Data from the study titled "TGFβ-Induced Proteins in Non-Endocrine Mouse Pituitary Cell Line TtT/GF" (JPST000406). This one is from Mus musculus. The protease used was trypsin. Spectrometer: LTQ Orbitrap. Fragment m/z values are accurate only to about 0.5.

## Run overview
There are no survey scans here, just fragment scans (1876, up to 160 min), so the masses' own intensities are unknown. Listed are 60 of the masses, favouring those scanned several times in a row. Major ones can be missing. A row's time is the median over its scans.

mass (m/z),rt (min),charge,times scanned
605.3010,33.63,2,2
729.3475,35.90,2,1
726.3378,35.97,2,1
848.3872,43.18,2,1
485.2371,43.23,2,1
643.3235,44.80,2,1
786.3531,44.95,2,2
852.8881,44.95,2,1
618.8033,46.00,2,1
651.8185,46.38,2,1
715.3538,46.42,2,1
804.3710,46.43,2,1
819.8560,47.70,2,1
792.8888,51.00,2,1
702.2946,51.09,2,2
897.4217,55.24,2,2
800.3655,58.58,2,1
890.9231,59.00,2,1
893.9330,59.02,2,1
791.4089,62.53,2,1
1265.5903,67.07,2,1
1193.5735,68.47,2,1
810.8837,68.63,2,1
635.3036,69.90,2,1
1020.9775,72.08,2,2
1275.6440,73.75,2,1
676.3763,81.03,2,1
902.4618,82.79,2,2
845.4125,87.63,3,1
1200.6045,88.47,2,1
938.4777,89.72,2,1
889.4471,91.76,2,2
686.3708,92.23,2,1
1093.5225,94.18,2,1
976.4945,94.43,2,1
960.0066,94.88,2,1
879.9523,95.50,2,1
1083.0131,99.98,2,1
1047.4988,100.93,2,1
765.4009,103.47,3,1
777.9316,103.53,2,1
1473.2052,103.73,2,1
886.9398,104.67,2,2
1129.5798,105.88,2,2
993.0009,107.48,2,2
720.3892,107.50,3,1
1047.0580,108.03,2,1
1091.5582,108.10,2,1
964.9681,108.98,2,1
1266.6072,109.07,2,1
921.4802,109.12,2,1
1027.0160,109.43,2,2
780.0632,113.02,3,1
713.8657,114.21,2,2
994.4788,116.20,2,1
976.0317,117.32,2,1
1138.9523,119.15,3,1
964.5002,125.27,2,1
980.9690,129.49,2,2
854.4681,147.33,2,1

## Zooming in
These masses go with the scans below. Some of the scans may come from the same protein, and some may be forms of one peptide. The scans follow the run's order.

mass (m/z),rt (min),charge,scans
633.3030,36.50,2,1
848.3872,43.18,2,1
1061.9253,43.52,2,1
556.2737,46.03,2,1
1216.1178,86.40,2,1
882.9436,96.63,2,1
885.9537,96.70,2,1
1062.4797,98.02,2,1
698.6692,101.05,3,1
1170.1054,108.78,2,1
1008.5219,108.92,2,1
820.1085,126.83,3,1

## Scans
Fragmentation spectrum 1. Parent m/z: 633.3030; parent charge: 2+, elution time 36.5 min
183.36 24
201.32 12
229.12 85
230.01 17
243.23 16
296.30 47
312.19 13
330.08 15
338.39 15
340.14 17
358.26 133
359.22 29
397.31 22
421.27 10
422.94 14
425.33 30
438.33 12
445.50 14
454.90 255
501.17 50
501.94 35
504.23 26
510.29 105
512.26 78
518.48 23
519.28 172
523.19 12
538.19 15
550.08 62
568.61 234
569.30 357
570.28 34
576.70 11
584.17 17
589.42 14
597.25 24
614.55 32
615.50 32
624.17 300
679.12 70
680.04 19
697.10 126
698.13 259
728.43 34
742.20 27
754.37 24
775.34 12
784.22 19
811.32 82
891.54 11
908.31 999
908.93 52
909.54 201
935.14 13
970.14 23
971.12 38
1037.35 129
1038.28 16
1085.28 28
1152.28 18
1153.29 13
Ion assignments: 229.12 is b2 | 296.30 is y2 | 358.26 is b3 | 359.22 is b3 isotope | 397.31 is y7-H2O++ | 425.33 is y3 | 454.90 is y8++ | 510.29 is y9-H2O++ | 512.26 is y4 | 519.28 is y9++ | 569.30 is y5 | 570.28 is y5 isotope | 624.17 is precursor-H2O++ | 697.10 is b6 | 698.13 is y6 | 754.37 is b7 | 811.32 is y7 | 908.31 is y8 | 1037.35 is y9 | 1038.28 is y9 isotope | 1085.28 is b10
Suggested sequence: IDEPLEGSEDR[Label:13C(6)]
Posterior probability: 99%
Other contenders: none in contention

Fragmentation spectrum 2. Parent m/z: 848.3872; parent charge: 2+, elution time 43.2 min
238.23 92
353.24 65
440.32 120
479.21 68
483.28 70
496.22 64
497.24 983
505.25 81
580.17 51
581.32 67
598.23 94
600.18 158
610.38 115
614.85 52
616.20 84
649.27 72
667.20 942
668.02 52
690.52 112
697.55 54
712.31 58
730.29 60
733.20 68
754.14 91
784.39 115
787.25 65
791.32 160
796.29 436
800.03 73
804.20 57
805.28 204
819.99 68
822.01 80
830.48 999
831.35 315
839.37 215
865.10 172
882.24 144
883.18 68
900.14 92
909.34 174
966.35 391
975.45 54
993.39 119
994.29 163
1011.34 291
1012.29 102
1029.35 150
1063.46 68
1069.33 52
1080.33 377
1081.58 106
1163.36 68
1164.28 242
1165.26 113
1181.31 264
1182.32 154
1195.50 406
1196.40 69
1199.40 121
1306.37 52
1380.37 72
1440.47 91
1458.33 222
Ion assignments: 238.23 is y2 | 353.24 is y3 | 479.21 is y5-H2O | 497.24 is y5 | 598.23 is y12++ or b8-H2O | 610.38 is y6 | 616.20 is b8 | 649.27 is y7-H2O | 667.20 is y7 | 668.02 is y7 isotope | 730.29 is b9 | 787.25 is b10 | 791.32 is y17++ | 796.29 is y8 | 819.99 is y18++ | 839.37 is precursor-H2O++ | 882.24 is b11-H2O | 900.14 is b11 | 909.34 is y9 | 966.35 is y10 | 1011.34 is b12-H2O | 1029.35 is b12 | 1063.46 is y11-NH3 | 1069.33 is b13-NH3 | 1080.33 is y11 | 1181.31 is b14-H2O | 1182.32 is b14-H2O isotope | 1195.50 is y12 | 1196.40 is y12 isotope | 1199.40 is b14 | 1440.47 is b17-H2O
Suggested sequence: GGGGSGQDNGLEGLGSDGR[Label:13C(6)]
Posterior probability: 99%
Other contenders: none in contention

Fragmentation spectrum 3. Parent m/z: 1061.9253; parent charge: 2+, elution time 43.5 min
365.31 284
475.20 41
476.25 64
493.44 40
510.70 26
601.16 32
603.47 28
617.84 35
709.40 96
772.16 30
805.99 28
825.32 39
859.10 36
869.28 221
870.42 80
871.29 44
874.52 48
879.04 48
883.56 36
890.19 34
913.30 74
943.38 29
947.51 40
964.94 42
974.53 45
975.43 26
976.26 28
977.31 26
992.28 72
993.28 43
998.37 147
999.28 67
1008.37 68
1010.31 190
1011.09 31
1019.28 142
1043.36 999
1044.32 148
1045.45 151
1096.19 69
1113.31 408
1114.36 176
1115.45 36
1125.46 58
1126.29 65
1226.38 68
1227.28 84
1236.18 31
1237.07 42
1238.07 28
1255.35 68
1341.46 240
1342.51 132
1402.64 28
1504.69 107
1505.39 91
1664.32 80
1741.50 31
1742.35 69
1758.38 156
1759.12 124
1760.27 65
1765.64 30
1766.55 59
Ion assignments: 365.31 is y3 | 475.20 is y4-H2O | 476.25 is y4-NH3 | 493.44 is y4 | 601.16 is b6-H2O | 709.40 is y6 | 869.28 is y7 | 870.42 is y7 isotope | 883.56 is y14++ | 947.51 is y15++ | 992.28 is b9-H2O | 998.37 is y8 | 999.28 is y8 isotope | 1010.31 is b9 | 1113.31 is y9 | 1114.36 is y9 isotope | 1125.46 is b10 | 1341.46 is y11 | 1342.51 is y11 isotope | 1504.69 is y12 | 1664.32 is y13 | 1741.50 is b15-NH3 | 1758.38 is b15 | 1765.64 is y14
Suggested sequence: GDGQTC[Carbamidomethyl]YDIDEC[Carbamidomethyl]SEQPSR[Label:13C(6)]
Posterior probability: 99%
Other contenders: none in contention

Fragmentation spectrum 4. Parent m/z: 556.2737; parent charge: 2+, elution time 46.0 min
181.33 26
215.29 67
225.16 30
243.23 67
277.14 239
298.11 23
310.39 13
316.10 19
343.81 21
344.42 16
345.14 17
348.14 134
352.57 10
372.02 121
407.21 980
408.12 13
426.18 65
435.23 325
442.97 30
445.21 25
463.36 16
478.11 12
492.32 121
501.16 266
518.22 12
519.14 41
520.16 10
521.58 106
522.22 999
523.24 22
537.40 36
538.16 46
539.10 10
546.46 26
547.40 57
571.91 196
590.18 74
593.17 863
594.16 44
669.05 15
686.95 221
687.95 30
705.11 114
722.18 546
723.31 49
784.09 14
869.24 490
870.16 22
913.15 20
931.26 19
Ion assignments: 225.16 is b2-H2O | 243.23 is b2 | 372.02 is b3-H2O | 407.21 is y3 | 408.12 is y3 isotope | 435.23 is y7++ | 501.16 is b4-H2O | 519.14 is b4 | 520.16 is b4 isotope | 522.22 is y4 | 523.24 is y4 isotope | 547.40 is precursor-H2O++ | 590.18 is b5 | 593.17 is y5 | 594.16 is y5 isotope | 705.11 is b6 | 722.18 is y6 | 723.31 is y6 isotope | 869.24 is y7 | 870.16 is y7 isotope | 913.15 is b8-H2O
Suggested sequence: ELFEADPER[Label:13C(6)]
Posterior probability: 99%
Other contenders: none in contention

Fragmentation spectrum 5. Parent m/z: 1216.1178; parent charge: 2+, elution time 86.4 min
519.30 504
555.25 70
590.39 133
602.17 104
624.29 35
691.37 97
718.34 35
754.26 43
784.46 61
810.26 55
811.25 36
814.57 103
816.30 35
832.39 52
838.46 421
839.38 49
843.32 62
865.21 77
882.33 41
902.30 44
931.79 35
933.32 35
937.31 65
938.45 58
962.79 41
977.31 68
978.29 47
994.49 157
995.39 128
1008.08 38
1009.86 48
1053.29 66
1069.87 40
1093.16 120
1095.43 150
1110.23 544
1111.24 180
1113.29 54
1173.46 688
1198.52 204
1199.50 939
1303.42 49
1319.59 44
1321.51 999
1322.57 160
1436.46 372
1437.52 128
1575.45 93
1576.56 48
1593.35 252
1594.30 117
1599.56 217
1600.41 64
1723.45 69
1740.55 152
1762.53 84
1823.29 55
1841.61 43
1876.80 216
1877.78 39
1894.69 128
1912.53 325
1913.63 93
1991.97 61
Ion assignments: 519.30 is y5 | 555.25 is b5 | 590.39 is y6 | 691.37 is y7 | 832.39 is b8 | 838.46 is y8 | 839.38 is y8 isotope | 937.31 is y9 | 994.49 is y10 | 1053.29 is y20++ | 1093.16 is b10-NH3 | 1095.43 is y11 | 1110.23 is b10 | 1111.24 is b10 isotope | 1303.42 is y13-H2O | 1319.59 is b12-NH3 | 1321.51 is y13 | 1322.57 is y13 isotope | 1436.46 is y14 | 1575.45 is b15-H2O | 1593.35 is b15 | 1594.30 is b15 isotope | 1599.56 is y15 | 1600.41 is y15 isotope | 1740.55 is b16 | 1762.53 is y16 | 1841.61 is b17 | 1876.80 is y18 | 1877.78 is y18 isotope | 1894.69 is b18-H2O | 1912.53 is b18 | 1913.63 is b18 isotope
Suggested sequence: VLLNDGGYYDPETGVFTAPLAGR[Label:13C(6)]
Posterior probability: 99%
Other contenders: none in contention

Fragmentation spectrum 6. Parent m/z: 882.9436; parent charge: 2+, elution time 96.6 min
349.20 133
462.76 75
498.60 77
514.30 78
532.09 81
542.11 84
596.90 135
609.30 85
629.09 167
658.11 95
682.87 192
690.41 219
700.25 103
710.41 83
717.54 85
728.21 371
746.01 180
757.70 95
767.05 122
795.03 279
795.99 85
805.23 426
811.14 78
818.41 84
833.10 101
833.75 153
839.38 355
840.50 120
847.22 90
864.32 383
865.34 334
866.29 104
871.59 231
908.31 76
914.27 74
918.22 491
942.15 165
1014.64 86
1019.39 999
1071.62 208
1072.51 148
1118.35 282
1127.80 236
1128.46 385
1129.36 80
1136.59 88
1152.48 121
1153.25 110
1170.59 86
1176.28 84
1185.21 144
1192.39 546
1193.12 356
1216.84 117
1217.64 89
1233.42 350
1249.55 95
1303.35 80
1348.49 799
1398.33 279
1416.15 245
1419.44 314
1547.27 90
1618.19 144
Ion assignments: 349.20 is y3 | 514.30 is b5-H2O | 532.09 is b5 | 629.09 is b6-H2O | 690.41 is y6 | 710.41 is y13++ | 728.21 is b7-H2O | 746.01 is b7 | 767.05 is y14++ | 805.23 is y7 | 847.22 is b8 | 918.22 is y8 | 942.15 is b9-H2O | 1019.39 is y9 | 1118.35 is y10 | 1233.42 is y11 | 1303.35 is b12 | 1348.49 is y12 | 1419.44 is y13
Suggested sequence: MTLADDVTLDDLIMAK
Posterior probability: 99%
Other contenders: none in contention

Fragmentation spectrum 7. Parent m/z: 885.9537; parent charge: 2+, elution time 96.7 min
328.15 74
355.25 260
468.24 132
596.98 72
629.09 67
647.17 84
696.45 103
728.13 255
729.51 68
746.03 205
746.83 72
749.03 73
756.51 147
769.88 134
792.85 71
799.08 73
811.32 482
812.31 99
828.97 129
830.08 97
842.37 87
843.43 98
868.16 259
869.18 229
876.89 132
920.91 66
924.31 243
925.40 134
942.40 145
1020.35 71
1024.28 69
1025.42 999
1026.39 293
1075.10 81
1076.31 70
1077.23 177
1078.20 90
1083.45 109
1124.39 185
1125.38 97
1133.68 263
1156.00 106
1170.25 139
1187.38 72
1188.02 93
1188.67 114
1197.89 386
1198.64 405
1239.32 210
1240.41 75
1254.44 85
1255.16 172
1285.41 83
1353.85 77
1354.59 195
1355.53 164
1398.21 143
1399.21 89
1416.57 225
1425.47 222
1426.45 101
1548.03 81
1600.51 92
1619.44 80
Against scan 6, the neutral mass is about 6.02 Da heavier. Shared peaks include that scan's b7. Moved by the same mass: scan 6's y3 to 355.25, y6 to 696.45, y7 to 811.32, y8 to 924.31, y9 to 1025.42.
Ion assignments: 328.15 is b3-H2O | 355.25 is y3 | 468.24 is y4 | 629.09 is b6-H2O | 647.17 is b6 | 696.45 is y6 | 728.13 is b7-H2O | 746.03 is b7 | 769.88 is y14++ | 811.32 is y7 | 812.31 is y7 isotope | 876.89 is precursor-H2O++ | 924.31 is y8 | 925.40 is y8 isotope | 942.40 is b9-H2O | 1025.42 is y9 | 1026.39 is y9 isotope | 1124.39 is y10 | 1125.38 is y10 isotope | 1239.32 is y11 | 1240.41 is y11 isotope | 1285.41 is b12-H2O | 1354.59 is y12 | 1355.53 is y12 isotope | 1416.57 is b13 | 1425.47 is y13 | 1426.45 is y13 isotope | 1600.51 is b15-H2O
Suggested sequence: MTLADDVTLDDLIMAK[Label:13C(6)]
Posterior probability: 99%
Other contenders: none in contention

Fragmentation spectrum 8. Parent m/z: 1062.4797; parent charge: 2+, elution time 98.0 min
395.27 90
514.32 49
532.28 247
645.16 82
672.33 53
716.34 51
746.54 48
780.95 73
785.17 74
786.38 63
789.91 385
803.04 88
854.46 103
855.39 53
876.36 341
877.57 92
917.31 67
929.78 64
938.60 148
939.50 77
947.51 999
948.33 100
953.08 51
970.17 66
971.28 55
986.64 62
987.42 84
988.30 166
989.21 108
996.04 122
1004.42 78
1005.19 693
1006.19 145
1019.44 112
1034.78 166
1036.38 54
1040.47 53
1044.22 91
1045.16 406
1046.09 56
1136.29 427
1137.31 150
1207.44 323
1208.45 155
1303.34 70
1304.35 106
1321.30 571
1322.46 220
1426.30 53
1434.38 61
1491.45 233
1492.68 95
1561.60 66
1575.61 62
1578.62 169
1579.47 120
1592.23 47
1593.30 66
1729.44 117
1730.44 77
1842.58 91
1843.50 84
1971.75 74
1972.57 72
Ion assignments: 395.27 is y3 | 532.28 is y4 | 645.16 is y5 | 716.34 is y6 | 746.54 is y13++ | 785.17 is b7-H2O | 789.91 is y14++ | 803.04 is b7 | 854.46 is y15++ | 876.36 is y7 | 917.31 is b8 | 947.51 is y16++ | 970.17 is b9-H2O | 987.42 is y8-H2O | 988.30 is b9 or y8-NH3 | 996.04 is y17-H2O++ | 1005.19 is y8 | 1006.19 is y8 isotope | 1136.29 is y9 | 1137.31 is y9 isotope | 1207.44 is y10 | 1208.45 is y10 isotope | 1303.34 is y11-H2O | 1304.35 is y11-NH3 | 1321.30 is y11 | 1322.46 is y11 isotope | 1434.38 is y12 | 1491.45 is y13 | 1561.60 is y14-NH3 | 1575.61 is b14-NH3 | 1578.62 is y14 | 1579.47 is y14 isotope | 1592.23 is b14 | 1729.44 is b15 | 1730.44 is b15 isotope | 1842.58 is b16 | 1843.50 is b16 isotope | 1971.75 is b17 | 1972.57 is b17 isotope
Suggested sequence: DDWESGLNAMEC[Carbamidomethyl]ALHLEK[Label:13C(6)]
Posterior probability: 99%
Other contenders: none in contention

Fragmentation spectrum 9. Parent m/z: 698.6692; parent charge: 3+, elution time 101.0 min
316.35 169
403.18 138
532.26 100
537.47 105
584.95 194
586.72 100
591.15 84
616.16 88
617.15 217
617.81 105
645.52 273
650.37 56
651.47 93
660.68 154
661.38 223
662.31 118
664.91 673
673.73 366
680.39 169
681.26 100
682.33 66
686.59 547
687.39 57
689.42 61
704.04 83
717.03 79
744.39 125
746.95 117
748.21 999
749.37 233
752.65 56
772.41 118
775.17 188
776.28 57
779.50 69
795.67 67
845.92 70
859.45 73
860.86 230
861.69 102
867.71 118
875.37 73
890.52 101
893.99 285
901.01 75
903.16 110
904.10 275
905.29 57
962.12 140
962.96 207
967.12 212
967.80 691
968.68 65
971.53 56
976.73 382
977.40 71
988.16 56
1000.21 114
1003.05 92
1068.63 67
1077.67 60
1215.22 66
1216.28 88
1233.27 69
Ion assignments: 316.35 is y2 | 403.18 is y3 | 532.26 is y4 | 586.72 is y10-H2O++ | 591.15 is b6 | 617.15 is b12++ | 660.68 is y11++ | 661.38 is y5 | 662.31 is y5 isotope | 664.91 is b13-H2O++ | 673.73 is b13++ | 748.21 is y6 | 749.37 is y6 isotope | 752.65 is y13++ | 775.17 is b8 | 776.28 is b8 isotope | 893.99 is y16-H2O++ | 903.16 is y16++ | 971.53 is b18++ | 976.73 is y17++ | 1003.05 is y18-H2O++ | 1077.67 is y9
Suggested sequence: AAFDDAIAELDTLSEESYK[Label:13C(6)]
Posterior probability: 99%
Other contenders: none in contention

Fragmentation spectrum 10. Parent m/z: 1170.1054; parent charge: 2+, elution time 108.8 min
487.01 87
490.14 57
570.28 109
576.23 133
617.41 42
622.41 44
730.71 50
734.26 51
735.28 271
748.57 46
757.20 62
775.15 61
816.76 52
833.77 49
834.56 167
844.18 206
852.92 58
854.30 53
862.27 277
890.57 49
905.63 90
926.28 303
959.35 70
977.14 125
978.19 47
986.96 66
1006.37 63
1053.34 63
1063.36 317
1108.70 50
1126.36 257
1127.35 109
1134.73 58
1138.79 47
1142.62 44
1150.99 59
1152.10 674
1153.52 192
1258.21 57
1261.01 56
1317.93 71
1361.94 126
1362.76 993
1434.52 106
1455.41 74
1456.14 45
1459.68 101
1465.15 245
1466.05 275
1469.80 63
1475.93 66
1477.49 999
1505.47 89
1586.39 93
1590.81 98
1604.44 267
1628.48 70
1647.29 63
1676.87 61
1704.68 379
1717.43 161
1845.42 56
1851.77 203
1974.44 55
Ion assignments: 735.28 is y6 | 834.56 is y7 | 844.18 is b8-H2O | 852.92 is y17++ | 862.27 is b8 | 905.63 is y8 | 926.28 is y18++ | 959.35 is b9-H2O | 977.14 is b9 | 978.19 is b9 isotope | 1006.37 is y9 | 1063.36 is y10 | 1258.21 is b12-H2O | 1362.76 is y13 | 1434.52 is b14 | 1459.68 is y14-H2O | 1477.49 is y14 | 1505.47 is b15 | 1586.39 is b16-H2O | 1590.81 is y15 | 1604.44 is b16 | 1704.68 is y17 | 1717.43 is b17 | 1851.77 is y18
Suggested sequence: DSWVFGGIDPTTGTAVLQEIAR[Label:13C(6)]
Posterior probability: 99%
Other contenders: none in contention

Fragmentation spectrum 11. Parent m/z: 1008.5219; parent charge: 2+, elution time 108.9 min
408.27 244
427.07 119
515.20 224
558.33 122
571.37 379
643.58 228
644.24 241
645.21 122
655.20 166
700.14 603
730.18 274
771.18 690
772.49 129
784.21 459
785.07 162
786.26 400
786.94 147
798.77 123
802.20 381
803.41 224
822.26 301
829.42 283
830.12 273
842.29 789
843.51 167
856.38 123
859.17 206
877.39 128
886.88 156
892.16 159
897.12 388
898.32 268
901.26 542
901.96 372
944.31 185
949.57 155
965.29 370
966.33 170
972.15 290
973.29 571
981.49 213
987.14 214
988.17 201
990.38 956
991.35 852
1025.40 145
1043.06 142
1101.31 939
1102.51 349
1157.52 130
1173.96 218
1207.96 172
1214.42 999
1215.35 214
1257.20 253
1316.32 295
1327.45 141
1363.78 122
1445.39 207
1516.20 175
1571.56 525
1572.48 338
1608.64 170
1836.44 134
Ion assignments: 427.07 is b4-H2O | 655.20 is y11-H2O++ | 700.14 is y5 | 771.18 is y6 | 784.21 is b7-H2O | 785.07 is b7-H2O isotope | 786.26 is y13++ | 802.20 is b7 | 842.29 is y7 | 877.39 is y15-H2O++ | 944.31 is y16++ | 973.29 is y8 | 1025.40 is b9-H2O | 1101.31 is y9 | 1102.51 is y9 isotope | 1214.42 is y10 | 1215.35 is y10 isotope | 1316.32 is b12 | 1327.45 is y11 | 1445.39 is b13 | 1571.56 is y13 | 1572.48 is y13 isotope | 1608.64 is b14
Suggested sequence: EDLSPFIIQMAAEYVQR[Label:13C(6)]
Posterior probability: 90%
Other contenders: none in contention

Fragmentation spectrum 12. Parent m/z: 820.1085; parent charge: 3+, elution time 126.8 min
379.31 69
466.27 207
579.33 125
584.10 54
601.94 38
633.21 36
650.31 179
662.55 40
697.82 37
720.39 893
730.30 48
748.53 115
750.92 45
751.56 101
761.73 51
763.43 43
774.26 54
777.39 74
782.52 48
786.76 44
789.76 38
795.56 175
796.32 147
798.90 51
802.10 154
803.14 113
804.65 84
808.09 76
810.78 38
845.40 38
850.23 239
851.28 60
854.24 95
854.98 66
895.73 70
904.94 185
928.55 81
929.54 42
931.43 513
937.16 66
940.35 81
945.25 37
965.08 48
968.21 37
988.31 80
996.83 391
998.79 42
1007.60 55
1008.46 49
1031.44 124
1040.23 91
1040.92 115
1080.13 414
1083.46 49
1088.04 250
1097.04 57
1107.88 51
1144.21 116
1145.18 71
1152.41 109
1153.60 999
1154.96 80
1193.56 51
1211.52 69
Ion assignments: 379.31 is y3 | 466.27 is y4 | 579.33 is y5 | 633.21 is b14++ | 650.31 is y6 | 697.82 is b15++ | 748.53 is b16++ | 751.56 is y7 | 774.26 is b9 | 804.65 is b17++ | 854.24 is b18++ | 904.94 is b19++ | 931.43 is b20-H2O++ | 940.35 is b20++ | 996.83 is b21++ | 1031.44 is b22-H2O++ | 1040.92 is b22++ | 1088.04 is b23-H2O++ | 1097.04 is b23++ | 1152.41 is b13 | 1153.60 is b24++
Suggested sequence: AVSDASAGDYGSAIETLVTAISLIK[Label:13C(6)]
Posterior probability: 99%
Other contenders: none in contention

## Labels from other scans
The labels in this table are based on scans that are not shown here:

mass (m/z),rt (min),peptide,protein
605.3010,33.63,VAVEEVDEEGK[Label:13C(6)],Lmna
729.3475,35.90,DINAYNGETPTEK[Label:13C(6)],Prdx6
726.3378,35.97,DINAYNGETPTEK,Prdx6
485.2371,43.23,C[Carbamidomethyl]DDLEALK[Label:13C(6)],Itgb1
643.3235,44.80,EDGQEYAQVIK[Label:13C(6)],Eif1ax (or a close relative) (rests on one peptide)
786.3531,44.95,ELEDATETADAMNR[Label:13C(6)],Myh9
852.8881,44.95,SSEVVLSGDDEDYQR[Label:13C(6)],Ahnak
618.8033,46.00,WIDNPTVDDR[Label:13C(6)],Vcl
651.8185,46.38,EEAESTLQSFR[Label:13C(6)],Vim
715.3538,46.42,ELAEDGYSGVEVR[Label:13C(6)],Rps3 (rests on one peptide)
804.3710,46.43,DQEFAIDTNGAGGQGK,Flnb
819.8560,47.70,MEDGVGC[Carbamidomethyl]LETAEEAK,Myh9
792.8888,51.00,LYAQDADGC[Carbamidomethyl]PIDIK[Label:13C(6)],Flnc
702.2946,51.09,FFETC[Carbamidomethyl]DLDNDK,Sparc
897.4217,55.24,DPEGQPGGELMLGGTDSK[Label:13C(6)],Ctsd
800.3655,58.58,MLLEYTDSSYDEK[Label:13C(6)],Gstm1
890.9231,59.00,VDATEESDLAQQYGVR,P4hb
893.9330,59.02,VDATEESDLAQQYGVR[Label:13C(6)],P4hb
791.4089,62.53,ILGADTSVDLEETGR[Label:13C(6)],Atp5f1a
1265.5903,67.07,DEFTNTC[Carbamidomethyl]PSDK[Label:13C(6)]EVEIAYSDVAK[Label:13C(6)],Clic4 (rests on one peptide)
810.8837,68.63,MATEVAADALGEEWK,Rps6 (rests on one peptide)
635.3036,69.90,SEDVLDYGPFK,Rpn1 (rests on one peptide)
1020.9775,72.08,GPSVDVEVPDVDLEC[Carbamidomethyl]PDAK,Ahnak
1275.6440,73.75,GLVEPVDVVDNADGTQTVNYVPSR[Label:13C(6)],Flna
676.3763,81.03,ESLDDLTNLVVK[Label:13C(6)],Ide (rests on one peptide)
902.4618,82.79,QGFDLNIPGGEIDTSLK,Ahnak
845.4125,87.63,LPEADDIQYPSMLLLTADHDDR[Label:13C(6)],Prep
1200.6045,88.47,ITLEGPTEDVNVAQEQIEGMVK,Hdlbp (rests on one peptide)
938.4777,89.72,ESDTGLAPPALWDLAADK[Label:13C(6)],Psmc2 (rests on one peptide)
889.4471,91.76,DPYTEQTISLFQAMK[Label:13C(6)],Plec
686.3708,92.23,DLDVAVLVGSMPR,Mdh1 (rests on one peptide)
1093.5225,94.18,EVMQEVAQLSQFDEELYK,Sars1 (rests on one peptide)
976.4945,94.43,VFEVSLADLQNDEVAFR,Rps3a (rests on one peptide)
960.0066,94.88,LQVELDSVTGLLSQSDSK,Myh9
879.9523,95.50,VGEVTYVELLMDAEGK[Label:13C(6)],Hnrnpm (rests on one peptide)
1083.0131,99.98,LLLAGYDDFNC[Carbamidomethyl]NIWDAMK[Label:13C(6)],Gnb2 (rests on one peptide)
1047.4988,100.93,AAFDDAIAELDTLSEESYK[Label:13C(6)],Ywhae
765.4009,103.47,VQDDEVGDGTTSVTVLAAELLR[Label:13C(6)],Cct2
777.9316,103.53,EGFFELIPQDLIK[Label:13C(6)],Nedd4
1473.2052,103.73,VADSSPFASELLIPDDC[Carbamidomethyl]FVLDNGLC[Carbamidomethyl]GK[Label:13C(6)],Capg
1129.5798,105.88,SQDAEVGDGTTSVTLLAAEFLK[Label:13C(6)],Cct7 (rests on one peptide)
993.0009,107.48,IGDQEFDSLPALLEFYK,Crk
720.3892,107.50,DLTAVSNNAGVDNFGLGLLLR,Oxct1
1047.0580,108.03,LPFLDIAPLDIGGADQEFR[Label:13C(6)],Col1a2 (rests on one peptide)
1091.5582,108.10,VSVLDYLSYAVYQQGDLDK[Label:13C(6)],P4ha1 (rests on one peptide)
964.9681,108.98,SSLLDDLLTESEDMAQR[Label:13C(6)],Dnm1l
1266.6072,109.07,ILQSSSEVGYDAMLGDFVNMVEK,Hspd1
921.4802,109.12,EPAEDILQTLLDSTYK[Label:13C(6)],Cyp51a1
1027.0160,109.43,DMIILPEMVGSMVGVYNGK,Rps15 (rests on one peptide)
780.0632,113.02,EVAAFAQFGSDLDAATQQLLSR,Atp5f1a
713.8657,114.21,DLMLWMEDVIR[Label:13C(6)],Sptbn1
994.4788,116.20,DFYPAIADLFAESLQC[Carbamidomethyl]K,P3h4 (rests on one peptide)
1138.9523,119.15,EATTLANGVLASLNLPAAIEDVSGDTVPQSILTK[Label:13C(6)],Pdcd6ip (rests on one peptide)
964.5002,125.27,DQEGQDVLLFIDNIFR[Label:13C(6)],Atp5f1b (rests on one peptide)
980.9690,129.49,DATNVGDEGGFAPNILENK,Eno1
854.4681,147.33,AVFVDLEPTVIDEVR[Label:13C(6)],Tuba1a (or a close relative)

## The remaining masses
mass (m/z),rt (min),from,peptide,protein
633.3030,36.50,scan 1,IDEPLEGSEDR[Label:13C(6)],Hnrnpk
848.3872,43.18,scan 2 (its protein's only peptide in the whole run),GGGGSGQDNGLEGLGSDGR[Label:13C(6)],Snrnp70 (rests on one peptide)
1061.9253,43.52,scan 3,GDGQTC[Carbamidomethyl]YDIDEC[Carbamidomethyl]SEQPSR[Label:13C(6)],Nid1
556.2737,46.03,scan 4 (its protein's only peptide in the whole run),ELFEADPER[Label:13C(6)],Gpi (rests on one peptide)
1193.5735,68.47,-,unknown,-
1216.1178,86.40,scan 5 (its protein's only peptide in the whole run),VLLNDGGYYDPETGVFTAPLAGR[Label:13C(6)],Emilin1 (rests on one peptide)
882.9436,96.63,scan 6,MTLADDVTLDDLIMAK,Psmc1
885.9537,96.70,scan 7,MTLADDVTLDDLIMAK[Label:13C(6)],Psmc1
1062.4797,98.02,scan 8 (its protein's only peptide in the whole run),DDWESGLNAMEC[Carbamidomethyl]ALHLEK[Label:13C(6)],Fth1 (rests on one peptide)
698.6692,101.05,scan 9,AAFDDAIAELDTLSEESYK[Label:13C(6)],Ywhae
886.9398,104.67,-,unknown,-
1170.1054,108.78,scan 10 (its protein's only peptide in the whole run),DSWVFGGIDPTTGTAVLQEIAR[Label:13C(6)],Naalad2 (rests on one peptide)
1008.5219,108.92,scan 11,EDLSPFIIQMAAEYVQR[Label:13C(6)],Nid1
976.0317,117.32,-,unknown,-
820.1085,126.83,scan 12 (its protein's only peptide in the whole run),AVSDASAGDYGSAIETLVTAISLIK[Label:13C(6)],Cpsf6 (rests on one peptide)

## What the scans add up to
- Scans 3 and 11: 2 peptides of Nidogen-1 (Nid1, P10493). These scans cover residues 124-140 and 701-718 of its 1245 residues.